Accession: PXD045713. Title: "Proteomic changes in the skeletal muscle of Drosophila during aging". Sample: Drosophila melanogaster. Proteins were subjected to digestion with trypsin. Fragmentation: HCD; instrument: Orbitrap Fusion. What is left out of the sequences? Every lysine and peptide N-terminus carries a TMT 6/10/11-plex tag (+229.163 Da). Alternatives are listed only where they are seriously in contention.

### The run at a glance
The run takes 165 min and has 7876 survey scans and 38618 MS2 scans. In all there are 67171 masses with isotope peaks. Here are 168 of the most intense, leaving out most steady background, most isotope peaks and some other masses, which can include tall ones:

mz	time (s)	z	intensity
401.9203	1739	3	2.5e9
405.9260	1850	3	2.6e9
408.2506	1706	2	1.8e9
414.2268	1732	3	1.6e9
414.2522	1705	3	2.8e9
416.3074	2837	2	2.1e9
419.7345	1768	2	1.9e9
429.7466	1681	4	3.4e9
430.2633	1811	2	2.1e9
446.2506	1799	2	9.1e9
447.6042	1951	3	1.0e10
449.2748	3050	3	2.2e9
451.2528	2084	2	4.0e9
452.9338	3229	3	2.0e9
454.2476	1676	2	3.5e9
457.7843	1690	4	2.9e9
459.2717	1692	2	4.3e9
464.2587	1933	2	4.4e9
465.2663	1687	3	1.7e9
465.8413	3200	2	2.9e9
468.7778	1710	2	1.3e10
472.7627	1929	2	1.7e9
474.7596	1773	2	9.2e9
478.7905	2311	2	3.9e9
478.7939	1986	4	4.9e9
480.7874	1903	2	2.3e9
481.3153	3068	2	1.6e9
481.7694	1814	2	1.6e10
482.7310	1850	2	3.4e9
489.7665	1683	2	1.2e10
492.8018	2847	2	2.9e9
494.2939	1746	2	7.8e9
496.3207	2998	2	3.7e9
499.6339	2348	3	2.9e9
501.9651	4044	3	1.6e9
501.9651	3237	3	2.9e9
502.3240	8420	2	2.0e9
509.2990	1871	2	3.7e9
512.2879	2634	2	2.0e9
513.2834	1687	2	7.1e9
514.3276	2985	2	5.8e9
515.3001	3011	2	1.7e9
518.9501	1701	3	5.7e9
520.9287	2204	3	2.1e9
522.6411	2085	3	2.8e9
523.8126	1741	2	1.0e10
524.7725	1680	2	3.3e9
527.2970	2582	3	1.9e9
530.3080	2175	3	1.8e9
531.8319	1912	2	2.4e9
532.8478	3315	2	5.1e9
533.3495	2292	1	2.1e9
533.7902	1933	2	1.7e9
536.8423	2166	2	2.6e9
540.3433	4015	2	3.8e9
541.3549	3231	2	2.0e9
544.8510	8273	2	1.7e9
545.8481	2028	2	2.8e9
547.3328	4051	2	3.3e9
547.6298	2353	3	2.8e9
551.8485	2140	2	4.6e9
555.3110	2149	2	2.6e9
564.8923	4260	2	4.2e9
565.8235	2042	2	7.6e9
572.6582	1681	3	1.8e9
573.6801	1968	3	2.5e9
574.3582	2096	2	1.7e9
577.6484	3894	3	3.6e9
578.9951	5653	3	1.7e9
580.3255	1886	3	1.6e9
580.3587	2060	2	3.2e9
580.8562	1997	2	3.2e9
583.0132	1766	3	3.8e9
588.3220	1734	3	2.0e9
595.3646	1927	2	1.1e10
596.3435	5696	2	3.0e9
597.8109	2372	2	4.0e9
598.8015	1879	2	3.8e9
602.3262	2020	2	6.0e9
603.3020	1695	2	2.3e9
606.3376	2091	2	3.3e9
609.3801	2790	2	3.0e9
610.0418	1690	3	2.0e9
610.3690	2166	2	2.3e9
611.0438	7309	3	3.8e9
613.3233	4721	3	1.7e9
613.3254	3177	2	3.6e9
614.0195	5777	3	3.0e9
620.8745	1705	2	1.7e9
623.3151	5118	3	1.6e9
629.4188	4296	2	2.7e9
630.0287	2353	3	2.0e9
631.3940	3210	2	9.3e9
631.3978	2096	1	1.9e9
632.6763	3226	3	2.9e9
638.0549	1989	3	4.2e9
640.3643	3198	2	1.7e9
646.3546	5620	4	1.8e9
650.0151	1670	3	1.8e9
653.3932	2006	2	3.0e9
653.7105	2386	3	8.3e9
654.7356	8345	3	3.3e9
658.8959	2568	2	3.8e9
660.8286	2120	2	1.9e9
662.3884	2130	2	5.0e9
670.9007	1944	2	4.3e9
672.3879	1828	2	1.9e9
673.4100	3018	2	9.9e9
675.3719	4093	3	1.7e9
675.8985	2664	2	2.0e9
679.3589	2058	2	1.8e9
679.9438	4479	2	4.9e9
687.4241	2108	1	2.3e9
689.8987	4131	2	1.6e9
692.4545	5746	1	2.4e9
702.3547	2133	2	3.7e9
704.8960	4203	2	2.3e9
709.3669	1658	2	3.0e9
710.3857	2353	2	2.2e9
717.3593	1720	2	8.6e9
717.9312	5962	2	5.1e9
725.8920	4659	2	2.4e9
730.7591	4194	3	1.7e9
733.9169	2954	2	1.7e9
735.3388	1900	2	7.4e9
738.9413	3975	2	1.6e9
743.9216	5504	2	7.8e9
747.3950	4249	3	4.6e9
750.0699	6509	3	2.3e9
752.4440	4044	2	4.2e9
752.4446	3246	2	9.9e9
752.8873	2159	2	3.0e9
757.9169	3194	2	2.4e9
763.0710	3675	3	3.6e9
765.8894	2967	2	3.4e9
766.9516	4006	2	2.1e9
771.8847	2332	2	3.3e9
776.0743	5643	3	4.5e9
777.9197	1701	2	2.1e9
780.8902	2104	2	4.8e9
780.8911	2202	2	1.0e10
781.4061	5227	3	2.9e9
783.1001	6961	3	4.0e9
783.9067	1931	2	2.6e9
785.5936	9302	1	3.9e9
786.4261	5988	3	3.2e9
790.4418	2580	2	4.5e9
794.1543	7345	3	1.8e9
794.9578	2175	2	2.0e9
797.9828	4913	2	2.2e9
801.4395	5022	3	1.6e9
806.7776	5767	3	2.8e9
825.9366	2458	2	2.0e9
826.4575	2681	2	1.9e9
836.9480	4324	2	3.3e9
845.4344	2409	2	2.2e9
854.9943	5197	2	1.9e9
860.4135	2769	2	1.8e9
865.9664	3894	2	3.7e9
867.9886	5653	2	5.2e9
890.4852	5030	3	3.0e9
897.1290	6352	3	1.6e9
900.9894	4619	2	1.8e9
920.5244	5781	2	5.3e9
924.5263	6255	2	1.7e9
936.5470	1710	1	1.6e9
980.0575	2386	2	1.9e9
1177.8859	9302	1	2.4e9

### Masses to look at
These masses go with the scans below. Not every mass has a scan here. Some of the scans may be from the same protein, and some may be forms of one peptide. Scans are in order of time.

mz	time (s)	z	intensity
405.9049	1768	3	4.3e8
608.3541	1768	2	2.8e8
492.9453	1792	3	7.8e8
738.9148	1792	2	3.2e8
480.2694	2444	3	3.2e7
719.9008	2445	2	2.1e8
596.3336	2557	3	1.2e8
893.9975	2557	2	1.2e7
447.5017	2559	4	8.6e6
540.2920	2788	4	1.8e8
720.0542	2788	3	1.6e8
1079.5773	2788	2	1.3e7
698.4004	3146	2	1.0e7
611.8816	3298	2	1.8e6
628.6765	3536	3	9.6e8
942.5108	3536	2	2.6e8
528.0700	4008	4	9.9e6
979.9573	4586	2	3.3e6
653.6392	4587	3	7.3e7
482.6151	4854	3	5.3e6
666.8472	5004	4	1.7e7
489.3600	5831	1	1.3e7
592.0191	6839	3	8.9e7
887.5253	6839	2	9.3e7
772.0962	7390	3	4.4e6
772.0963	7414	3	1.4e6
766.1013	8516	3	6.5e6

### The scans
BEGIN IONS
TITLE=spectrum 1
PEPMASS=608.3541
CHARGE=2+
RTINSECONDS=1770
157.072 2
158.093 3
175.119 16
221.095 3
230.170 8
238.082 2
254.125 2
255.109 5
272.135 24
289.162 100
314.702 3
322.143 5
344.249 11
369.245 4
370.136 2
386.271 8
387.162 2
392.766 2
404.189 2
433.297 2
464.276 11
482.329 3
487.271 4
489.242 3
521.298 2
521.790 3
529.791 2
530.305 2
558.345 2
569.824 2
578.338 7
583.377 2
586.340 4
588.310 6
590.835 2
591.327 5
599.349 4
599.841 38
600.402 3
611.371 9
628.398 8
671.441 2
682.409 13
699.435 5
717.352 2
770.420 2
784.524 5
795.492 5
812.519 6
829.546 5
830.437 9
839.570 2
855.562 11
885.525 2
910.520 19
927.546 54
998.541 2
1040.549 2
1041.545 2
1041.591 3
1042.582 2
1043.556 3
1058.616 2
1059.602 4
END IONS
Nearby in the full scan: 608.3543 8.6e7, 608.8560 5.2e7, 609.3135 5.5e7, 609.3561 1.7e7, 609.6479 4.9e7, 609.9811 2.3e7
Peak assignments: 175.119 -> y1 +R, 289.162 -> y2 +N, 404.189 -> y3 +D, 588.310 -> y5 +AI, 717.352 -> y6 +E, 830.437 -> y7 +L, 386.271 -> b1 +R, 628.398 -> b3 +LE, 699.435 -> b4 +A, 812.519 -> b5 +I, 927.546 -> b6 +D, 464.276 -> b6++, 1041.591 -> b7 +N, 521.298 -> b7++, 158.093 -> y1-NH3, 272.135 -> y2-NH3, 387.162 -> y3-NH3, 482.329 -> b2-NH3, 611.371 -> b3-NH3, 682.409 -> b4-NH3, 795.492 -> b5-NH3, 910.520 -> b6-NH3, 600.402 -> a3, 671.441 -> a4, 784.524 -> a5, 599.349 -> precursor-H2O++, 599.841 -> precursor-NH3++, 230.170 -> cleaved tag
Peptide matches:
#1 RLEAIDNR 99%
Protein: Spectrin beta chain (beta-Spec, Q00963)

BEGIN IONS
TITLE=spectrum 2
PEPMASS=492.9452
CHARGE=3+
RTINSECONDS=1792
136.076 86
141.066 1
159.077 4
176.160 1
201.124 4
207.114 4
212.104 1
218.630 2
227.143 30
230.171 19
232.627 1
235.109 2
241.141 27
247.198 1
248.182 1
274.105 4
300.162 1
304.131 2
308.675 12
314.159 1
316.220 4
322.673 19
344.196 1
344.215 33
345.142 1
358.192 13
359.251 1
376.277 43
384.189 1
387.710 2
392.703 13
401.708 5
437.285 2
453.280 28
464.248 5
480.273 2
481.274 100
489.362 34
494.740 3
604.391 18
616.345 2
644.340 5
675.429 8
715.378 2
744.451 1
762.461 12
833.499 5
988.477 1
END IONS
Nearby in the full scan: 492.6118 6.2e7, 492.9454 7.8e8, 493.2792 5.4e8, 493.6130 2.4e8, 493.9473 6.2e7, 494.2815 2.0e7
Peak assignments: 376.277 -> y1 +K, 489.362 -> y2 +I, 604.391 -> y3 +D, 675.429 -> y4 +A, 762.461 -> y5 +S, 833.499 -> y6 +A, 344.215 -> b1 +N, 481.274 -> b2 +H, 241.141 -> b2++, 644.340 -> b3 +Y, 322.673 -> b3++, 715.378 -> b4 +A, 358.192 -> b4++, 401.708 -> b5++ +S, 988.477 -> b7 +AD, 494.740 -> b7++, 359.251 -> y1-NH3, 744.451 -> y5-H2O, 464.248 -> b2-NH3, 232.627 -> b2-NH3++, 314.159 -> b3-NH3++, 392.703 -> b5-H2O++, 316.220 -> a1, 453.280 -> a2, 616.345 -> a3, 141.066 -> int AS-H2O, 159.077 -> int AS, 207.114 -> int YA-CO, 235.109 -> int YA, 274.105 -> int SAD, 345.142 -> int ASAD, 136.076 -> Y immonium, 230.171 -> cleaved tag
Peptide matches:
#1 NHYASADIK 99%
Protein: Spectrin beta chain (beta-Spec, Q00963)

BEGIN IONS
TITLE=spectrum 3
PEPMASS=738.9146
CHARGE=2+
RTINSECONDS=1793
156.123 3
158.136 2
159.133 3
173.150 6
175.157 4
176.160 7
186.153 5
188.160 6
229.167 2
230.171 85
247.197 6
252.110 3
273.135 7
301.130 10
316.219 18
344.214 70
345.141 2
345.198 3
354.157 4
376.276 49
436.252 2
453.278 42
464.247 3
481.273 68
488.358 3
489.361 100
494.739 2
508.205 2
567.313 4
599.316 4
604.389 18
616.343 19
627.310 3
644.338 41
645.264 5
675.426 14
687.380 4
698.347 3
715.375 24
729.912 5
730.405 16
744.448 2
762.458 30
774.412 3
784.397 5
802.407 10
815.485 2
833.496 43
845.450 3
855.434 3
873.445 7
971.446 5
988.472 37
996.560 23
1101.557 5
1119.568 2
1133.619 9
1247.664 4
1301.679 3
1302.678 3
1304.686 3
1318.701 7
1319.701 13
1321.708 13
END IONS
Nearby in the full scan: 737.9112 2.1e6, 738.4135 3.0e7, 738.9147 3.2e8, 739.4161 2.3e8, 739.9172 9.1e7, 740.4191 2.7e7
The same neutral mass as scan 2, at another charge and at about the same time. Shared peaks include that scan's b7, b7++, y1, y2, y3, y4, y5 and y6.
Peak assignments: 376.276 -> y1 +K, 489.361 -> y2 +I, 604.389 -> y3 +D, 675.426 -> y4 +A, 762.458 -> y5 +S, 833.496 -> y6 +A, 996.560 -> y7 +Y, 1133.619 -> y8 +H, 567.313 -> y8++, 344.214 -> b1 +N, 481.273 -> b2 +H, 644.338 -> b3 +Y, 715.375 -> b4 +A, 802.407 -> b5 +S, 873.445 -> b6 +A, 988.472 -> b7 +D, 494.739 -> b7++, 1101.557 -> b8 +I, 744.448 -> y5-H2O, 815.485 -> y6-H2O, 464.247 -> b2-NH3, 627.310 -> b3-NH3, 698.347 -> b4-NH3, 784.397 -> b5-H2O, 855.434 -> b6-H2O, 971.446 -> b7-NH3, 316.219 -> a1, 453.278 -> a2, 616.343 -> a3, 687.380 -> a4, 774.412 -> a5, 845.450 -> a6, 729.912 -> precursor-H2O++, 730.405 -> precursor-NH3++, 273.135 -> int HY-CO, 301.130 -> int HY, 345.141 -> int ASAD, 230.171 -> cleaved tag
Peptide matches:
#1 NHYASADIK 99%
Protein: Spectrin beta chain (beta-Spec, Q00963)

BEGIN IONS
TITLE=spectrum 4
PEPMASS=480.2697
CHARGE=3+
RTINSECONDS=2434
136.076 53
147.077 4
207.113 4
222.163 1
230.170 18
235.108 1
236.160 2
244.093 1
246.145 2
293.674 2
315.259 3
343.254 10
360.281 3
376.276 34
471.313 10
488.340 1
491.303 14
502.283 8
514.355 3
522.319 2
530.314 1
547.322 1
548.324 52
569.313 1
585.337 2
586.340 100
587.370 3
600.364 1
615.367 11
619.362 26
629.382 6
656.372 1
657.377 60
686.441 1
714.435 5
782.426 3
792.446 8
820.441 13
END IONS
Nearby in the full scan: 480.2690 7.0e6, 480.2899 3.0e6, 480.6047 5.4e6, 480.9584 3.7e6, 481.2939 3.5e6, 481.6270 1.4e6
Peak assignments: 376.276 -> y1 +K, 491.303 -> y2 +D, 548.324 -> y3 +G, 619.362 -> y4 +A, 782.426 -> y5 +Y, 343.254 -> b1 +L, 471.313 -> b2 +Q, 586.340 -> b3 +D, 657.377 -> b4 +A, 820.441 -> b5 +Y, 530.314 -> y3-H2O, 569.313 -> b3-NH3, 315.259 -> a1, 629.382 -> a4, 792.446 -> a5, 207.113 -> int AY-CO, 235.108 -> int AY, 244.093 -> int QD, 136.076 -> Y immonium, 230.170 -> cleaved tag
Peptide matches:
#1 LQDAYAGDK 99%
Protein: Spectrin beta chain (beta-Spec, Q00963)

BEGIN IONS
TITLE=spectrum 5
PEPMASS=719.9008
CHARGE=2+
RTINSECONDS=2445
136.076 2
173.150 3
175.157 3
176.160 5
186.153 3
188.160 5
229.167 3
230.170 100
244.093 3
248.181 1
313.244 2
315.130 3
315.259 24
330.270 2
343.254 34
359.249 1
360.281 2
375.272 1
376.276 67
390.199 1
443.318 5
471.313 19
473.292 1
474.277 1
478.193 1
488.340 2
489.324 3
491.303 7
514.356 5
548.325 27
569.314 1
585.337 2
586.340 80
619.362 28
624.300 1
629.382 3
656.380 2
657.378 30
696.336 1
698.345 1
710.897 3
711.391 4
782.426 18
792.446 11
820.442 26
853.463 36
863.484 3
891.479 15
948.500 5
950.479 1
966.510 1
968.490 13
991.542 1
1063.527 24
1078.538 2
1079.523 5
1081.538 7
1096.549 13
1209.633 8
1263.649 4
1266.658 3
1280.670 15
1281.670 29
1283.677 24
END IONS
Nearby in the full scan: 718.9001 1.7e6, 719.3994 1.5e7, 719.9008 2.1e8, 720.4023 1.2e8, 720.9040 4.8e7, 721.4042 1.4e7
Same neutral mass as scan 4, in a different charge state and at about the same time. Recurring here: that scan's b3, b4, b5, y1, y2, y3, y4 and y5.
Peak assignments: 376.276 -> y1 +K, 491.303 -> y2 +D, 548.325 -> y3 +G, 619.362 -> y4 +A, 782.426 -> y5 +Y, 853.463 -> y6 +A, 968.490 -> y7 +D, 1096.549 -> y8 +Q, 343.254 -> b1 +L, 471.313 -> b2 +Q, 586.340 -> b3 +D, 657.378 -> b4 +A, 820.442 -> b5 +Y, 891.479 -> b6 +A, 948.500 -> b7 +G, 1063.527 -> b8 +D, 359.249 -> y1-NH3, 473.292 -> y2-H2O, 474.277 -> y2-NH3, 950.479 -> y7-H2O, 1078.538 -> y8-H2O, 1079.523 -> y8-NH3, 569.314 -> b3-NH3, 315.259 -> a1, 443.318 -> a2, 629.382 -> a4, 792.446 -> a5, 863.484 -> a6, 710.897 -> precursor-H2O++, 711.391 -> precursor-NH3++, 244.093 -> int QD, 315.130 -> int QDA, 478.193 -> int QDAY, 136.076 -> Y immonium, 230.170 -> cleaved tag
Peptide matches:
#1 LQDAYAGDK 99%
Protein: Spectrin beta chain (beta-Spec, Q00963)

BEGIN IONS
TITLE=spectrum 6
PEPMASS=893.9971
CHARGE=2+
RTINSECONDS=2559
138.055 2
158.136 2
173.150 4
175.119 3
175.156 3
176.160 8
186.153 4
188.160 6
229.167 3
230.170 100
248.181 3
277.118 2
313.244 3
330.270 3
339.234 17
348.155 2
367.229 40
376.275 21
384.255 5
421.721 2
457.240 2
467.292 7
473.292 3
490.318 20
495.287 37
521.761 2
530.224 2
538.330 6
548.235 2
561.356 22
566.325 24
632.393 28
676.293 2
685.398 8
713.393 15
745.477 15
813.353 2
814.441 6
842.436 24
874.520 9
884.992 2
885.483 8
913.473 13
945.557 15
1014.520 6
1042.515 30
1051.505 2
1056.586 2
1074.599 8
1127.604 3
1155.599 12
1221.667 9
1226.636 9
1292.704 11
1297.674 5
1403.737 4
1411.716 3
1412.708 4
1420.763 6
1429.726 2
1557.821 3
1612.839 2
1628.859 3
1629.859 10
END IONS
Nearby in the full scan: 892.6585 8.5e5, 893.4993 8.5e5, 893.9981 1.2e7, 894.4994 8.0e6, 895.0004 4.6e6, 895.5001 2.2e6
Peak assignments: 376.275 -> y1 +K, 490.318 -> y2 +N, 561.356 -> y3 +A, 632.393 -> y4 +A, 745.477 -> y5 +I, 874.520 -> y6 +E, 945.557 -> y7 +A, 1074.599 -> y8 +E, 1221.667 -> y9 +F, 1292.704 -> y10 +A, 1420.763 -> y11 +Q, 367.229 -> b1 +H, 495.287 -> b2 +Q, 566.325 -> b3 +A, 713.393 -> b4 +F, 842.436 -> b5 +E, 913.473 -> b6 +A, 457.240 -> b6++, 1042.515 -> b7 +E, 521.761 -> b7++, 1155.599 -> b8 +I, 1226.636 -> b9 +A, 1297.674 -> b10 +A, 1411.716 -> b11 +N, 473.292 -> y2-NH3, 1056.586 -> y8-H2O, 1403.737 -> y11-NH3, 339.234 -> a1, 467.292 -> a2, 538.330 -> a3, 685.398 -> a4, 814.441 -> a5, 1014.520 -> a7, 1127.604 -> a8, 884.992 -> precursor-H2O++, 885.483 -> precursor-NH3++, 277.118 -> int FE, 348.155 -> int AFE, 230.170 -> cleaved tag, 1412.708 -> b11 iso1
Peptide matches:
#1 HQAFEAEIAANK 99%
Protein: Spectrin beta chain (beta-Spec, Q00963)

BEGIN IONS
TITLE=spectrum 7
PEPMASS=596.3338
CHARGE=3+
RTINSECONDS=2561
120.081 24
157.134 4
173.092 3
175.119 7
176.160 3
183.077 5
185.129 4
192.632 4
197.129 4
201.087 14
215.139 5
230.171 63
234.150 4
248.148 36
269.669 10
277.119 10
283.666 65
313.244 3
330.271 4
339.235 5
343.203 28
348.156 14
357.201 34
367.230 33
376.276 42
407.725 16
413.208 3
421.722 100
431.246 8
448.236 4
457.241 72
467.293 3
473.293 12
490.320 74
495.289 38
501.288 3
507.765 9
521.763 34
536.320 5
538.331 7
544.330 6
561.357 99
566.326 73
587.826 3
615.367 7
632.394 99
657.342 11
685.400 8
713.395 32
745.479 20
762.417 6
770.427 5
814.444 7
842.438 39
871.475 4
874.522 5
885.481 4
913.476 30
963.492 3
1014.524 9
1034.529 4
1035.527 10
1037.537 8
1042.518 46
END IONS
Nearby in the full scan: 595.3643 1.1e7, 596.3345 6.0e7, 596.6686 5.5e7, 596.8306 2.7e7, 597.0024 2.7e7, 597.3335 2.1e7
Same neutral mass as scan 6, in a different charge state and at about the same time. The peaks in common include that scan's b7, b7++, y1, y2, y3, y4, y5 and y6.
Peak assignments: 376.276 -> y1 +K, 490.320 -> y2 +N, 561.357 -> y3 +A, 632.394 -> y4 +A, 745.479 -> y5 +I, 874.522 -> y6 +E, 367.230 -> b1 +H, 495.289 -> b2 +Q, 248.148 -> b2++, 566.326 -> b3 +A, 283.666 -> b3++, 713.395 -> b4 +F, 357.201 -> b4++, 842.438 -> b5 +E, 421.722 -> b5++, 913.476 -> b6 +A, 457.241 -> b6++, 1042.518 -> b7 +E, 521.763 -> b7++, 473.293 -> y2-NH3, 544.330 -> y3-NH3, 615.367 -> y4-NH3, 413.208 -> b5-NH3++, 448.236 -> b6-H2O++, 339.235 -> a1, 467.293 -> a2, 538.331 -> a3, 685.400 -> a4, 814.444 -> a5, 885.481 -> a6, 1014.524 -> a7, 157.134 -> int IA-CO, 173.092 -> int EA-CO, 183.077 -> int EA-H2O, 185.129 -> int IA, 201.087 -> int EA, 277.119 -> int FE, 348.156 -> int AFE, 120.081 -> F immonium, 230.171 -> cleaved tag
Peptide matches:
#1 HQAFEAEIAANK 99%
Protein: Spectrin beta chain (beta-Spec, Q00963)
Likely co-fragmented peptide: SNPELTFR [z=2] - 175.119 -> y1, 431.246 -> b2, 536.320 -> y4, 657.342 -> b4, 762.417 -> y6, 770.427 -> b5, 871.475 -> b6

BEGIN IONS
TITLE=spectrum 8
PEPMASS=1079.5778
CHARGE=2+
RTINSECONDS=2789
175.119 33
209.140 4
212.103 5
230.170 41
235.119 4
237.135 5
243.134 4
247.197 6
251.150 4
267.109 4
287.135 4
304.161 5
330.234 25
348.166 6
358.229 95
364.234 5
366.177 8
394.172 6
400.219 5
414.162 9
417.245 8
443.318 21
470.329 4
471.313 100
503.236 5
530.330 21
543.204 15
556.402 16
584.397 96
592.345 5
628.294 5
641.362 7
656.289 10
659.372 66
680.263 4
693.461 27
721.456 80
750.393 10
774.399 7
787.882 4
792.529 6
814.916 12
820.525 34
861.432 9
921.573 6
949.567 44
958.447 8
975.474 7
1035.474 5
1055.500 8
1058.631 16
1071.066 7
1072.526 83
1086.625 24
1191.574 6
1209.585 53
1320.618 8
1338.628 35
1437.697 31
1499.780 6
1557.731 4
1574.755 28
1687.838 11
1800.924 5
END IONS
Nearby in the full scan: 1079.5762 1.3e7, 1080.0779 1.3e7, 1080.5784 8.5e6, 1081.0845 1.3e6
Peak assignments: 175.119 -> y1 +R, 304.161 -> y2 +E, 417.245 -> y3 +L, 530.330 -> y4 +I, 659.372 -> y5 +E, 774.399 -> y6 +D, 861.432 -> y7 +S, 975.474 -> y8 +N, 1072.526 -> y9 +P, 1209.585 -> y10 +H, 1338.628 -> y11 +E, 1437.697 -> y12 +V, 1574.755 -> y13 +H, 787.882 -> y13++, 1687.838 -> y14 +L, 1800.924 -> y15 +L, 358.229 -> b1 +Q, 471.313 -> b2 +L, 584.397 -> b3 +L, 721.456 -> b4 +H, 820.525 -> b5 +V, 949.567 -> b6 +E, 1086.625 -> b7 +H, 592.345 -> b8++ +P, 1499.780 -> b11 +NSD, 750.393 -> b11++, 814.916 -> b12++ +E, 287.135 -> y2-NH3, 400.219 -> y3-NH3, 641.362 -> y5-H2O, 958.447 -> y8-NH3, 1055.500 -> y9-NH3, 1191.574 -> y10-H2O, 1320.618 -> y11-H2O, 1557.731 -> y13-NH3, 330.234 -> a1, 443.318 -> a2, 556.402 -> a3, 693.461 -> a4, 792.529 -> a5, 921.573 -> a6, 1058.631 -> a7, 1071.066 -> precursor-NH3++, 209.140 -> int HV-CO, 212.103 -> int PN, 235.119 -> int HP, 237.135 -> int HV, 243.134 -> int EI, 251.150 -> int LH, 267.109 -> int EH, 348.166 -> int HVE-H2O, 364.234 -> int LLH, 366.177 -> int HVE, 414.162 -> int PNSD, 503.236 -> int HVEH, 543.204 -> int PNSDE, 656.289 -> int PNSDEI, 230.170 -> cleaved tag
Peptide matches:
#1 QLLHVEHPNSDEILER 99%
Protein: Spectrin beta chain (beta-Spec, Q00963)

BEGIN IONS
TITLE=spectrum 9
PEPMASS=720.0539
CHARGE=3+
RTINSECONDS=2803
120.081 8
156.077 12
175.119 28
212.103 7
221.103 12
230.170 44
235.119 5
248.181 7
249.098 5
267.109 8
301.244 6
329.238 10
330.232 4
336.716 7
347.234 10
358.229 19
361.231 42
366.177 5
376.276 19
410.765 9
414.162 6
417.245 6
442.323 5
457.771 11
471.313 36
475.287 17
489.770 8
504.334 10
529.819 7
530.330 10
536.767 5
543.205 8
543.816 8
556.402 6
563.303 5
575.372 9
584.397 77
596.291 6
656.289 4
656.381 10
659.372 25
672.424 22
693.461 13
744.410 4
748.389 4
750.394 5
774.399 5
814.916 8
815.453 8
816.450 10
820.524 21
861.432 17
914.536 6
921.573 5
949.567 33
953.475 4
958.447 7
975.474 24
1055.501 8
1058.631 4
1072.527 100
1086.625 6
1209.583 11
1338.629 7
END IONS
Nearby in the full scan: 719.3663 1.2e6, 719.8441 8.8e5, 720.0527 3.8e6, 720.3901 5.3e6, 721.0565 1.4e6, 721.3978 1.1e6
Same neutral mass as scan 8, in a different charge state and at about the same time. Shared peaks include scan 8's y4, y5, y6, y7, y8, y9, y10 and y11.
Peak assignments: 175.119 -> y1 +R, 417.245 -> y3 +LE, 530.330 -> y4 +I, 659.372 -> y5 +E, 774.399 -> y6 +D, 861.432 -> y7 +S, 975.474 -> y8 +N, 1072.527 -> y9 +P, 536.767 -> y9++, 1209.583 -> y10 +H, 1338.629 -> y11 +E, 358.229 -> b1 +Q, 471.313 -> b2 +L, 584.397 -> b3 +L, 361.231 -> b4++ +H, 820.524 -> b5 +V, 410.765 -> b5++, 949.567 -> b6 +E, 475.287 -> b6++, 1086.625 -> b7 +H, 543.816 -> b7++, 750.394 -> b11++, 814.916 -> b12++ +E, 958.447 -> y8-NH3, 1055.501 -> y9-NH3, 596.291 -> y10-H2O++, 330.232 -> a1, 556.402 -> a3, 921.573 -> a6, 1058.631 -> a7, 212.103 -> int PN, 235.119 -> int HP, 249.098 -> int EH-H2O, 267.109 -> int EH, 366.177 -> int HVE, 414.162 -> int PNSD, 543.205 -> int PNSDE, 656.289 -> int PNSDEI, 230.170 -> cleaved tag
Peptide matches:
#1 QLLHVEHPNSDEILER 99%
Protein: Spectrin beta chain (beta-Spec, Q00963)

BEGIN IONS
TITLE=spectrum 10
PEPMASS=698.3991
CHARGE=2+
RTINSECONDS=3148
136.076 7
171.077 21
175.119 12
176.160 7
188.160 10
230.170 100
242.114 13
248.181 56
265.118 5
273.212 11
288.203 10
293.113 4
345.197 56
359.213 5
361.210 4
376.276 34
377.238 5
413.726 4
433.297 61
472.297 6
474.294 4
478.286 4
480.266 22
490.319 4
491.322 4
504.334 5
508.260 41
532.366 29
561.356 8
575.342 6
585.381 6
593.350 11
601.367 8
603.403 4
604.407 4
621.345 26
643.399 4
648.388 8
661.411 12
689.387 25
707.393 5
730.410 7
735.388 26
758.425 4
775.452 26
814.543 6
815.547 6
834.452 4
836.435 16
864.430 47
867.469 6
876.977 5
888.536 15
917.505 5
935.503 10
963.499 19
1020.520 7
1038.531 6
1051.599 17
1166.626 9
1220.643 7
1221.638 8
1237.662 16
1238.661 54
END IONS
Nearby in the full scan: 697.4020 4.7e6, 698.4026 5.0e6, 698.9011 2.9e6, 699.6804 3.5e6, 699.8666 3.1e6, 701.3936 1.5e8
Peak assignments: 376.276 -> y1 +K, 433.297 -> y2 +G, 532.366 -> y3 +V, 661.411 -> y4 +E, 775.452 -> y5 +N, 888.536 -> y6 +L, 1051.599 -> y7 +Y, 345.197 -> b1 +D, 508.260 -> b2 +Y, 621.345 -> b3 +L, 735.388 -> b4 +N, 864.430 -> b5 +E, 963.499 -> b6 +V, 1020.520 -> b7 +G, 643.399 -> y4-H2O, 758.425 -> y5-NH3, 480.266 -> a2, 593.350 -> a3, 707.393 -> a4, 836.435 -> a5, 935.503 -> a6, 689.387 -> precursor-H2O++, 136.076 -> Y immonium, 230.170 -> cleaved tag
Peptide matches:
#1 DYLNEVGK 99%
Protein: Lysosomal thioesterase PPT2 homolog (Ppt2, Q9VKH6)

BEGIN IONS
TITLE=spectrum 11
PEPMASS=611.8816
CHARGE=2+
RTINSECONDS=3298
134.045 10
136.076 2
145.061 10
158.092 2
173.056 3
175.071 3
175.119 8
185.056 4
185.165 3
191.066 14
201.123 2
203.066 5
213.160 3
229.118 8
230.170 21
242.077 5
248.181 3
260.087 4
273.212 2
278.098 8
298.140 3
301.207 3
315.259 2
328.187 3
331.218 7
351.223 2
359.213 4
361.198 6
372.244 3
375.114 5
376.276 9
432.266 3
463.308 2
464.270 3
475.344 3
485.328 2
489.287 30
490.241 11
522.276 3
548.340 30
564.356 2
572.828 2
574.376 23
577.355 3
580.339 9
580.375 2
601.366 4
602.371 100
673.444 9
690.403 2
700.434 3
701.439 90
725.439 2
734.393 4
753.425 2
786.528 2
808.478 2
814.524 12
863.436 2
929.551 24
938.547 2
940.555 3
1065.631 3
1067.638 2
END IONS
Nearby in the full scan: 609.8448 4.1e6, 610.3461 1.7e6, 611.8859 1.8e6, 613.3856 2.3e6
Peak assignments: 376.276 -> y1 +K, 301.207 -> b1 +A, 372.244 -> b2 +A, 485.328 -> b3 +L, 273.212 -> a1, 230.170 -> cleaved tag
Peptide matches:
#1 AALFNTK 85%
Protein: Ribosomal RNA-processing protein 42 (Rrp42, Q29QQ9)

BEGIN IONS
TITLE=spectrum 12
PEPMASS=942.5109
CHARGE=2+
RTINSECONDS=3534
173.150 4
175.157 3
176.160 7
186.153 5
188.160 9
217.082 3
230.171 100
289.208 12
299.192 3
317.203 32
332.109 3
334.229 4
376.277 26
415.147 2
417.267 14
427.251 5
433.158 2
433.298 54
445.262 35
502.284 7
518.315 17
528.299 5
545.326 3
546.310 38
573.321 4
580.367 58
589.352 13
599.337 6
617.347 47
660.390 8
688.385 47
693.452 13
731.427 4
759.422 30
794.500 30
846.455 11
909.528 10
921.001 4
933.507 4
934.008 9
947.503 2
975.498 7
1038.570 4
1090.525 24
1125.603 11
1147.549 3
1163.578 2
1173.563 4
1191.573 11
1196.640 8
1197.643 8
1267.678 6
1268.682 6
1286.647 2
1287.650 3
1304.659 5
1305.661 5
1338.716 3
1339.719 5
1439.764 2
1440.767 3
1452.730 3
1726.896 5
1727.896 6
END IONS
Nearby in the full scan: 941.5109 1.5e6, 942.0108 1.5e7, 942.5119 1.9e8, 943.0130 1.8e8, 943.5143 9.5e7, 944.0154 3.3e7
Peak assignments: 376.277 -> y1 +K, 433.298 -> y2 +G, 580.367 -> y3 +F, 693.452 -> y4 +I, 794.500 -> y5 +T, 909.528 -> y6 +D, 1038.570 -> y7 +E, 1125.603 -> y8 +S, 1196.640 -> y9 +A, 1267.678 -> y10 +A, 1338.716 -> y11 +A, 1439.764 -> y12 +T, 317.203 -> b1 +S, 445.262 -> b2 +Q, 546.310 -> b3 +T, 617.347 -> b4 +A, 688.385 -> b5 +A, 759.422 -> b6 +A, 846.455 -> b7 +S, 975.498 -> b8 +E, 1090.525 -> b9 +D, 1191.573 -> b10 +T, 1304.659 -> b11 +I, 427.251 -> b2-H2O, 528.299 -> b3-H2O, 599.337 -> b4-H2O, 1173.563 -> b10-H2O, 1286.647 -> b11-H2O, 289.208 -> a1, 417.267 -> a2, 518.315 -> a3, 589.352 -> a4, 660.390 -> a5, 731.427 -> a6, 947.503 -> a8, 1163.578 -> a10, 933.507 -> precursor-H2O++, 217.082 -> int SE, 332.109 -> int SED, 433.158 -> int SEDT, 230.171 -> cleaved tag, 1197.643 -> y9 iso1, 1268.682 -> y10 iso1, 1287.650 -> b11-H2O iso1, 1305.661 -> b11 iso1, 1339.719 -> y11 iso1, 1440.767 -> y12 iso1
Peptide matches:
#1 SQTAAASEDTIFGK 99%
Protein: Histidine triad nucleotide binding protein 1, isoform A (HINT1, Q8STA5)

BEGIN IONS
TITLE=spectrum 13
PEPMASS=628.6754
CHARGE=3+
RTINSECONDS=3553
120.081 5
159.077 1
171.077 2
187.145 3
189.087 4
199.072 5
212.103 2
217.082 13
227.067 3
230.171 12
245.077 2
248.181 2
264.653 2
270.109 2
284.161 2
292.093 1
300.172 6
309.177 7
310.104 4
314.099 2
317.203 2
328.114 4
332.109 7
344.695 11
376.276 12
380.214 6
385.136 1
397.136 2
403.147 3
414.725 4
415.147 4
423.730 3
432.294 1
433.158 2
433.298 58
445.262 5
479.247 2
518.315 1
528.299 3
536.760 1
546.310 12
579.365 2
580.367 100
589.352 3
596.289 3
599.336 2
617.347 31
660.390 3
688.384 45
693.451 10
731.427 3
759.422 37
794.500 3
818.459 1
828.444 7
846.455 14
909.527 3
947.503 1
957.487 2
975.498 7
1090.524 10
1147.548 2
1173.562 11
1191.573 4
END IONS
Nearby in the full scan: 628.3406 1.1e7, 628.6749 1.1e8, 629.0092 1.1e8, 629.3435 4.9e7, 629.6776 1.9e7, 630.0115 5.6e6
Same neutral mass as scan 12, in a different charge state and at about the same time. Recurring here: that scan's b9, b10, y1, y2, y3, y4, y5 and y6.
Peak assignments: 376.276 -> y1 +K, 433.298 -> y2 +G, 580.367 -> y3 +F, 693.451 -> y4 +I, 794.500 -> y5 +T, 909.527 -> y6 +D, 317.203 -> b1 +S, 445.262 -> b2 +Q, 546.310 -> b3 +T, 617.347 -> b4 +A, 688.384 -> b5 +A, 759.422 -> b6 +A, 846.455 -> b7 +S, 975.498 -> b8 +E, 1090.524 -> b9 +D, 1191.573 -> b10 +T, 528.299 -> b3-H2O, 599.336 -> b4-H2O, 828.444 -> b7-H2O, 957.487 -> b8-H2O, 1173.562 -> b10-H2O, 518.315 -> a3, 589.352 -> a4, 660.390 -> a5, 731.427 -> a6, 818.459 -> a7, 947.503 -> a8, 159.077 -> int AS, 189.087 -> int SE-CO, 199.072 -> int SE-H2O, 217.082 -> int SE, 227.067 -> int ED-H2O, 245.077 -> int ED, 314.099 -> int SED-H2O, 332.109 -> int SED, 403.147 -> int ASED, 433.158 -> int SEDT, 120.081 -> F immonium, 230.171 -> cleaved tag
Peptide matches:
#1 SQTAAASEDTIFGK 99%
Protein: Histidine triad nucleotide binding protein 1, isoform A (HINT1, Q8STA5)

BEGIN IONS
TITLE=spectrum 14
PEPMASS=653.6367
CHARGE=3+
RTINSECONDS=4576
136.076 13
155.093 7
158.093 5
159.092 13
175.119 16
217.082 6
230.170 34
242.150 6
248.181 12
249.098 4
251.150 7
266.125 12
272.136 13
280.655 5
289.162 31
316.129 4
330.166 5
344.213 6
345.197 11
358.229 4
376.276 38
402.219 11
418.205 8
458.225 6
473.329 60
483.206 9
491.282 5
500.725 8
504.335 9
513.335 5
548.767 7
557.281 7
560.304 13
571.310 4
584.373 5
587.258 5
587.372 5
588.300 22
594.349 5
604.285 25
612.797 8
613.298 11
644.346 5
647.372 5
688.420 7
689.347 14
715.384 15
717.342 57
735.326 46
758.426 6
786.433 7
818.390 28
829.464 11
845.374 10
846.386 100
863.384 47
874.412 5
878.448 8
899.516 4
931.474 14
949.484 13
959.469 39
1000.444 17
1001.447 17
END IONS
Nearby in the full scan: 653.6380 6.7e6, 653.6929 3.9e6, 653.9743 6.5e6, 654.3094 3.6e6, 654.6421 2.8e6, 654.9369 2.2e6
Peak assignments: 175.119 -> y1 +R, 289.162 -> y2 +N, 418.205 -> y3 +E, 604.285 -> y4 +W, 735.326 -> y5 +M, 863.384 -> y6 +Q, 1000.444 -> y7 +H, 500.725 -> y7++, 345.197 -> b1 +D, 402.219 -> b2 +G, 588.300 -> b3 +W, 717.342 -> b4 +E, 846.386 -> b5 +E, 959.469 -> b6 +L, 548.767 -> b7++ +H, 612.797 -> b8++ +Q, 158.093 -> y1-NH3, 272.136 -> y2-NH3, 587.258 -> y4-NH3, 845.374 -> y6-H2O, 560.304 -> a3, 689.347 -> a4, 818.390 -> a5, 931.474 -> a6, 251.150 -> int LH, 266.125 -> int HQ, 316.129 -> int WE, 159.092 -> W immonium, 230.170 -> cleaved tag, 613.298 -> b8++ iso1, 1001.447 -> y7 iso1
Peptide matches:
#1 DGWEELHQMWENR 99%
Protein: Spectrin beta chain (beta-Spec, Q00963)

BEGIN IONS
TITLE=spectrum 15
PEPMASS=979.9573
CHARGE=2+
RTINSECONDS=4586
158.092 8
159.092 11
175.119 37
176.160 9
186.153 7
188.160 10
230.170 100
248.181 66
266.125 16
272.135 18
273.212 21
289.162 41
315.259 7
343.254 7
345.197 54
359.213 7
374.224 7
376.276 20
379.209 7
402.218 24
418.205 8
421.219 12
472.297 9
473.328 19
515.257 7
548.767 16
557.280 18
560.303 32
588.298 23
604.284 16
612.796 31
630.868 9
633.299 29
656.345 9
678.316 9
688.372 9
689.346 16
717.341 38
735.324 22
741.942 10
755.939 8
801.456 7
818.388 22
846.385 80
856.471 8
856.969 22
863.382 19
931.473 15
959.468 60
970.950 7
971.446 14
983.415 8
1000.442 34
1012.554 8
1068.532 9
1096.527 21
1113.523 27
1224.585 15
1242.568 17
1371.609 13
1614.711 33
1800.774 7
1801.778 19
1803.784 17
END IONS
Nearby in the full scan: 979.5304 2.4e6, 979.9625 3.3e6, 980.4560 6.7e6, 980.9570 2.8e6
The same neutral mass as scan 14, in a different charge state and at about the same time. Recurring here: scan 14's b8++, y1, y2, y3, y4, y5, y6 and y7.
Peak assignments: 175.119 -> y1 +R, 289.162 -> y2 +N, 418.205 -> y3 +E, 604.284 -> y4 +W, 735.324 -> y5 +M, 863.382 -> y6 +Q, 1000.442 -> y7 +H, 1113.523 -> y8 +L, 1242.568 -> y9 +E, 1371.609 -> y10 +E, 1614.711 -> y12 +GW, 345.197 -> b1 +D, 402.218 -> b2 +G, 588.298 -> b3 +W, 717.341 -> b4 +E, 846.385 -> b5 +E, 959.468 -> b6 +L, 1096.527 -> b7 +H, 548.767 -> b7++, 1224.585 -> b8 +Q, 612.796 -> b8++, 678.316 -> b9++ +M, 158.092 -> y1-NH3, 272.135 -> y2-NH3, 983.415 -> y7-NH3, 374.224 -> a2, 560.303 -> a3, 689.346 -> a4, 818.388 -> a5, 931.473 -> a6, 1068.532 -> a7, 970.950 -> precursor-H2O++, 971.446 -> precursor-NH3++, 266.125 -> int HQ, 379.209 -> int LHQ, 159.092 -> W immonium, 230.170 -> cleaved tag
Peptide matches:
#1 DGWEELHQMWENR 99%
Protein: Spectrin beta chain (beta-Spec, Q00963)

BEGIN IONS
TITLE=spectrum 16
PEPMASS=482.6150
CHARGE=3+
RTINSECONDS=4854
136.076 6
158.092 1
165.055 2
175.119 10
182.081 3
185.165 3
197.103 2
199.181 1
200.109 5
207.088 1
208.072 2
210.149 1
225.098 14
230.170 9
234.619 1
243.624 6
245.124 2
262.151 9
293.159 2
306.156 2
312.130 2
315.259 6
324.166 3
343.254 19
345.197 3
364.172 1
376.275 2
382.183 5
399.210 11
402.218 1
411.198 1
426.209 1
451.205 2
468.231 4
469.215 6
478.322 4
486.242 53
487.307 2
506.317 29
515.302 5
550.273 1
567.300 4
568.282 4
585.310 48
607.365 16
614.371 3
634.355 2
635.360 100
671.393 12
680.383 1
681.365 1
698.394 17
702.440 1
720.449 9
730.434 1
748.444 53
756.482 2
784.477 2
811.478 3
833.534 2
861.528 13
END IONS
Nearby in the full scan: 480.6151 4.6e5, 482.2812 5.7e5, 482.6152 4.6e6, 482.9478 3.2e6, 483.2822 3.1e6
Peak assignments: 175.119 -> y1 +R, 262.151 -> y2 +S, 399.210 -> y3 +H, 200.109 -> y3++, 486.242 -> y4 +S, 243.624 -> y4++, 585.310 -> y5 +V, 293.159 -> y5++, 698.394 -> y6 +L, 811.478 -> y7 +L, 343.254 -> b1 +L, 506.317 -> b2 +Y, 635.360 -> b3 +E, 748.444 -> b4 +L, 861.528 -> b5 +L, 158.092 -> y1-NH3, 245.124 -> y2-NH3, 382.183 -> y3-NH3, 468.231 -> y4-H2O, 469.215 -> y4-NH3, 234.619 -> y4-H2O++, 567.300 -> y5-H2O, 568.282 -> y5-NH3, 680.383 -> y6-H2O, 681.365 -> y6-NH3, 730.434 -> b4-H2O, 315.259 -> a1, 478.322 -> a2, 607.365 -> a3, 720.449 -> a4, 833.534 -> a5, 197.103 -> int SH-CO, 207.088 -> int SH-H2O, 225.098 -> int SH, 306.156 -> int VSH-H2O, 312.130 -> int SHS, 324.166 -> int VSH, 411.198 -> int VSHS, 136.076 -> Y immonium, 230.170 -> cleaved tag
Peptide matches:
#1 LYELLVSHSR 99%
Protein: FHIP family protein CG3558 (CG3558, Q9VQK0)

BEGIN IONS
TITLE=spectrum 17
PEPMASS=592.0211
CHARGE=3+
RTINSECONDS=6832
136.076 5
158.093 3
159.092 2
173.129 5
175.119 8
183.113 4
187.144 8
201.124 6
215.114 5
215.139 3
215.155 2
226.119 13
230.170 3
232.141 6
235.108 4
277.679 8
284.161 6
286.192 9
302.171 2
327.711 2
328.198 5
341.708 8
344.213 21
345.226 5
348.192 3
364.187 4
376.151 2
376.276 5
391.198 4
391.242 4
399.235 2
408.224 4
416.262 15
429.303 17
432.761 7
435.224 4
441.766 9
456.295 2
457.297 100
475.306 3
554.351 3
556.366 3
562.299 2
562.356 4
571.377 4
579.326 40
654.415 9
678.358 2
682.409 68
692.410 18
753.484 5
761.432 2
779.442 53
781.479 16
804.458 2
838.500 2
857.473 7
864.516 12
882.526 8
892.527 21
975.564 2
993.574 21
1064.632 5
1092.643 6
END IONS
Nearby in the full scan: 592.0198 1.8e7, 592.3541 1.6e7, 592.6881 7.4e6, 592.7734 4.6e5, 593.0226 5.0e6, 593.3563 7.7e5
Peak assignments: 175.119 -> y1 +R, 232.141 -> y2 +G, 345.226 -> y3 +L, 416.262 -> y4 +A, 579.326 -> y5 +Y, 692.410 -> y6 +L, 779.442 -> y7 +S, 892.527 -> y8 +L, 993.574 -> y9 +T, 1092.643 -> y10 +V, 344.213 -> b1 +N, 457.297 -> b2 +I, 554.351 -> b3 +P, 682.409 -> b4 +Q, 781.479 -> b5 +V, 882.526 -> b6 +T, 158.093 -> y1-NH3, 215.114 -> y2-NH3, 328.198 -> y3-NH3, 399.235 -> y4-NH3, 562.299 -> y5-NH3, 761.432 -> y7-H2O, 975.564 -> y9-H2O, 864.516 -> b6-H2O, 1064.632 -> b8-H2O, 429.303 -> a2, 654.415 -> a4, 753.484 -> a5, 173.129 -> int VT-CO, 183.113 -> int VT-H2O, 187.144 -> int TL-CO, 201.124 -> int VT, 215.139 -> int TL, 226.119 -> int PQ, 235.108 -> int YA, 284.161 -> int TLS-H2O, 302.171 -> int TLS, 348.192 -> int LYA, 364.187 -> int SLY, 435.224 -> int SLYA, 136.076 -> Y immonium, 230.170 -> cleaved tag
Peptide matches:
#1 NIPQVTLSLYALGR 99%
Protein: GH21596p (Dmel\CG5023, Q9I7J0)

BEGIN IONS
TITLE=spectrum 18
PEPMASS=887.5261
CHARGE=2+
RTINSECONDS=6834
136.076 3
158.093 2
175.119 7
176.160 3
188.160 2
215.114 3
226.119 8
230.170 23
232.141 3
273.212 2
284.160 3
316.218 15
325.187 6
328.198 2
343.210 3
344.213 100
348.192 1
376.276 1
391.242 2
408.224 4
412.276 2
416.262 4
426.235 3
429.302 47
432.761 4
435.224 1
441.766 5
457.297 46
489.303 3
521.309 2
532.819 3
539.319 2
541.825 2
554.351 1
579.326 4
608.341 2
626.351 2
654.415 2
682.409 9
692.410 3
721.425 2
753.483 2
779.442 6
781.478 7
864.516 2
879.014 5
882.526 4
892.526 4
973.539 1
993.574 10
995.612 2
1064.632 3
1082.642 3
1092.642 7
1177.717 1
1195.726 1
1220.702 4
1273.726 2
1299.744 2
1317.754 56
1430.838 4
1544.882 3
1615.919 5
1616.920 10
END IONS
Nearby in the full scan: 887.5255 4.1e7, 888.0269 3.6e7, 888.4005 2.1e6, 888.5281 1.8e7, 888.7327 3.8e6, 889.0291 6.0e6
Same neutral mass as scan 17, in a different charge state and at about the same time. Recurring here: scan 17's y2, y4, y5, y6, y7, y8, y9 and y10.
Peak assignments: 175.119 -> y1 +R, 232.141 -> y2 +G, 416.262 -> y4 +AL, 579.326 -> y5 +Y, 692.410 -> y6 +L, 779.442 -> y7 +S, 892.526 -> y8 +L, 993.574 -> y9 +T, 1092.642 -> y10 +V, 1220.702 -> y11 +Q, 1317.754 -> y12 +P, 1430.838 -> y13 +I, 344.213 -> b1 +N, 457.297 -> b2 +I, 554.351 -> b3 +P, 682.409 -> b4 +Q, 781.478 -> b5 +V, 882.526 -> b6 +T, 995.612 -> b7 +L, 1082.642 -> b8 +S, 1195.726 -> b9 +L, 158.093 -> y1-NH3, 215.114 -> y2-NH3, 328.198 -> y3-NH3, 1299.744 -> y12-H2O, 864.516 -> b6-H2O, 1064.632 -> b8-H2O, 1177.717 -> b9-H2O, 316.218 -> a1, 429.302 -> a2, 654.415 -> a4, 753.483 -> a5, 879.014 -> precursor-NH3++, 226.119 -> int PQ, 325.187 -> int PQV, 348.192 -> int LYA, 426.235 -> int PQVT, 435.224 -> int SLYA, 539.319 -> int PQVTL, 626.351 -> int PQVTLS, 136.076 -> Y immonium, 230.170 -> cleaved tag
Peptide matches:
#1 NIPQVTLSLYALGR 99%
Protein: GH21596p (Dmel\CG5023, Q9I7J0)

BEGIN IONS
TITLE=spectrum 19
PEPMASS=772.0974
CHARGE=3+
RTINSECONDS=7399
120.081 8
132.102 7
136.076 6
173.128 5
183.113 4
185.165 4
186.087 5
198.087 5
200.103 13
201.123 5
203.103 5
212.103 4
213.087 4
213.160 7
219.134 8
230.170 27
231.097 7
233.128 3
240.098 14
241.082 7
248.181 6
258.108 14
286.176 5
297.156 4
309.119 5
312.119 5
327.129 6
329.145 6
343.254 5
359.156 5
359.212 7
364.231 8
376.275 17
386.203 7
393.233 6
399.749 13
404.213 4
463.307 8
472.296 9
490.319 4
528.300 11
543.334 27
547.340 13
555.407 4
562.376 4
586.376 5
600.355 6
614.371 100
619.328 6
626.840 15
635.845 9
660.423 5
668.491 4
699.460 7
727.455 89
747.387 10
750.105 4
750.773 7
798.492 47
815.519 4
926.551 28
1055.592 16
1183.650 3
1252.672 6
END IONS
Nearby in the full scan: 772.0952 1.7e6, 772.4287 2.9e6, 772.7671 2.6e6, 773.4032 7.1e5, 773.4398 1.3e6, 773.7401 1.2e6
Peak assignments: 132.102 -> y1 +L, 219.134 -> y2 +S, 404.213 -> y4 +QG, 359.212 -> b1 +E, 472.296 -> b2 +L, 543.334 -> b3 +A, 614.371 -> b4 +A, 727.455 -> b5 +I, 798.492 -> b6 +A, 926.551 -> b7 +Q, 1055.592 -> b8 +E, 1183.650 -> b9 +Q, 201.123 -> y2-H2O, 386.203 -> y4-H2O, 1252.672 -> b10-H2O, 586.376 -> a4, 699.460 -> a5, 185.165 -> int VL-CO, 186.087 -> int QG, 200.103 -> int AQ, 203.103 -> int TE-CO, 213.087 -> int TE-H2O, 213.160 -> int VL, 231.097 -> int TE, 240.098 -> int QE-H2O, 258.108 -> int QE, 286.176 -> int SVV, 329.145 -> int AQE, 359.156 -> int TEQ, 230.170 -> cleaved tag
Peptide matches:
#1 ELAAIAQEQSVVLVTEQGSL 99%
Protein: FHIP family protein CG3558 (CG3558, Q9VQK0)

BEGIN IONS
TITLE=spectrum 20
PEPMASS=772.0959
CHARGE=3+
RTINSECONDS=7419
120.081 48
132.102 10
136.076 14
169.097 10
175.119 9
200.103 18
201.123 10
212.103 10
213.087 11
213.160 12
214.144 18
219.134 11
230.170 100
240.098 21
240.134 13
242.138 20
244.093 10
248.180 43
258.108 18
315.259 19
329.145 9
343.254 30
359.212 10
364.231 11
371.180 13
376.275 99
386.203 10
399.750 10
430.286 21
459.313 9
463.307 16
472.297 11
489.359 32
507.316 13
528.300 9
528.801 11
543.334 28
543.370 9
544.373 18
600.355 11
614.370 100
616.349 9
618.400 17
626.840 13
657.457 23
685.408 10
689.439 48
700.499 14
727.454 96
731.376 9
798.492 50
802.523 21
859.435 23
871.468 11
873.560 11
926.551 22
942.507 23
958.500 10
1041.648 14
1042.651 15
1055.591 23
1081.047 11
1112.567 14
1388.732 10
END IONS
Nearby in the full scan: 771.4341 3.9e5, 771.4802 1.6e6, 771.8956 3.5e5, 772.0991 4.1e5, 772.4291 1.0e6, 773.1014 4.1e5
The same precursor as scan 19 and at about the same time. Shared peaks include scan 19's b3, b4, b5, b6, b7, b8, y1 and y2.
Peak assignments: 132.102 -> y1 +L, 219.134 -> y2 +S, 1388.732 -> y13, 359.212 -> b1 +E, 472.297 -> b2 +L, 543.334 -> b3 +A, 614.370 -> b4 +A, 727.454 -> b5 +I, 798.492 -> b6 +A, 926.551 -> b7 +Q, 1055.591 -> b8 +E, 201.123 -> y2-H2O, 386.203 -> y4-H2O, 329.145 -> int AQE, 230.170 -> cleaved tag
Peptide matches:
#1 ELAAIAQEQSVVLVTEQGSL 99%
Protein: FHIP family protein CG3558 (CG3558, Q9VQK0)

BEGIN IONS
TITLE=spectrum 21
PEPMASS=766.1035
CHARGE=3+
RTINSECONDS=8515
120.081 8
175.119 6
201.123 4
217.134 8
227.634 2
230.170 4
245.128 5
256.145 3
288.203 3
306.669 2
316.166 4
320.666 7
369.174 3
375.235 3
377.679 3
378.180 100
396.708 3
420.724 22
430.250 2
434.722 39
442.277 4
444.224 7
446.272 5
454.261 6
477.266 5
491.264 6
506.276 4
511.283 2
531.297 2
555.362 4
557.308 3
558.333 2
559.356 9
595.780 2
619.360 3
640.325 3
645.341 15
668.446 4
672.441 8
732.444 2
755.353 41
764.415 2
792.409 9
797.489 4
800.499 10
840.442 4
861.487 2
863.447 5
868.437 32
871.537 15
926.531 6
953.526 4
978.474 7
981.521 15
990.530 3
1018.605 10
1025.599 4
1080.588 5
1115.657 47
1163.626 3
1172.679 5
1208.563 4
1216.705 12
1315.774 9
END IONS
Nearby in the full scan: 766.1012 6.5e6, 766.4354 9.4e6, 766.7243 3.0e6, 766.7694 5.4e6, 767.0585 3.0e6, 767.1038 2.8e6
Peak assignments: 175.119 -> y1 +R, 288.203 -> y2 +L, 375.235 -> y3 +S, 446.272 -> y4 +A, 559.356 -> y5 +L, 672.441 -> y6 +I, 800.499 -> y7 +Q, 871.537 -> y8 +A, 1018.605 -> y9 +F, 1115.657 -> y10 +P, 558.333 -> y10++, 1216.705 -> y11 +T, 1315.774 -> y12 +V, 454.261 -> b2 +SH, 227.634 -> b2++, 511.283 -> b3 +G, 256.145 -> b3++, 640.325 -> b4 +E, 320.666 -> b4++, 755.353 -> b5 +D, 378.180 -> b5++, 868.437 -> b6 +L, 434.722 -> b6++, 981.521 -> b7 +I, 491.264 -> b7++, 1080.588 -> b8 +V, 369.174 -> b5-H2O++, 1163.626 -> b9-H2O, 840.442 -> a6, 953.526 -> a7, 201.123 -> int VT, 217.134 -> int PF-CO, 245.128 -> int PF, 316.166 -> int PFA, 444.224 -> int PFAQ, 557.308 -> int PFAQI, 120.081 -> F immonium, 230.170 -> cleaved tag
Peptide matches:
#1 SHGEDLIVTPFAQILASLR 99%
Protein: 3',5'-cyclic-AMP phosphodiesterase (dnc, P12252)
Likely co-fragmented peptide: AETNFADTEVEELIAM[Oxidation]LR [z=3] - 430.250 -> b2, 506.276 -> y4, 531.297 -> b3, 619.360 -> y5, 645.341 -> b4, 732.444 -> y6, 792.409 -> b5, 861.487 -> y7, 863.447 -> b6, 978.474 -> b7, 990.530 -> y8, 1208.563 -> b9

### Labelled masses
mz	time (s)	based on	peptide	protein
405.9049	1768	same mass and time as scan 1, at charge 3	RLEAIDNR	beta-Spec
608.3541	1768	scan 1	RLEAIDNR	beta-Spec
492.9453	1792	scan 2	NHYASADIK	beta-Spec
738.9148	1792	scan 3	NHYASADIK	beta-Spec
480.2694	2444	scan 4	LQDAYAGDK	beta-Spec
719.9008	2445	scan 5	LQDAYAGDK	beta-Spec
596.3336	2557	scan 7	HQAFEAEIAANK	beta-Spec
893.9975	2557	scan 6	HQAFEAEIAANK	beta-Spec
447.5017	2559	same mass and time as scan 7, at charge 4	HQAFEAEIAANK	beta-Spec
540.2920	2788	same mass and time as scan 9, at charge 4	QLLHVEHPNSDEILER	beta-Spec
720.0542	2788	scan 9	QLLHVEHPNSDEILER	beta-Spec
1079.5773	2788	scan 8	QLLHVEHPNSDEILER	beta-Spec
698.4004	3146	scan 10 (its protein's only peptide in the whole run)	DYLNEVGK	Ppt2 (rests on one peptide)
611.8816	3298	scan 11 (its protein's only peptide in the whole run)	AALFNTK	Rrp42 (rests on one peptide)
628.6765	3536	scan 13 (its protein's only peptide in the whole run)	SQTAAASEDTIFGK	HINT1 (rests on one peptide)
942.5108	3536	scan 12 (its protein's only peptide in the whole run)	SQTAAASEDTIFGK	HINT1 (rests on one peptide)
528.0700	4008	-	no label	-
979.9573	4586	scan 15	DGWEELHQMWENR	beta-Spec
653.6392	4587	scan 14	DGWEELHQMWENR	beta-Spec
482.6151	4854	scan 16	LYELLVSHSR	CG3558
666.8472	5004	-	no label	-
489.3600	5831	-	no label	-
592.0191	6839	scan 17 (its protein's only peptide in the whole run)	NIPQVTLSLYALGR	GH21596p (Q9I7J0) (rests on one peptide)
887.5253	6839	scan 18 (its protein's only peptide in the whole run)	NIPQVTLSLYALGR	GH21596p (Q9I7J0) (rests on one peptide)
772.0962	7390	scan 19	ELAAIAQEQSVVLVTEQGSL	CG3558
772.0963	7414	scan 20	ELAAIAQEQSVVLVTEQGSL	CG3558
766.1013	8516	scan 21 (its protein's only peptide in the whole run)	SHGEDLIVTPFAQILASLR	dnc (rests on one peptide)

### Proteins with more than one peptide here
- Scans 1, 2, 3, 4, 5, 6, 7, 8, 9, 14 and 15: 6 peptides of Spectrin beta chain (beta-Spec, Q00963). These scans cover residues 820-827, 911-926, 1149-1161, 1316-1327, 1871-1879 and 1982-1990 of its 2291 residues.
- Scans 16, 19 and 20: 2 peptides of FHIP family protein CG3558 (CG3558, Q9VQK0). These scans cover residues 135-144 and 1022-1041 of its 1041 residues.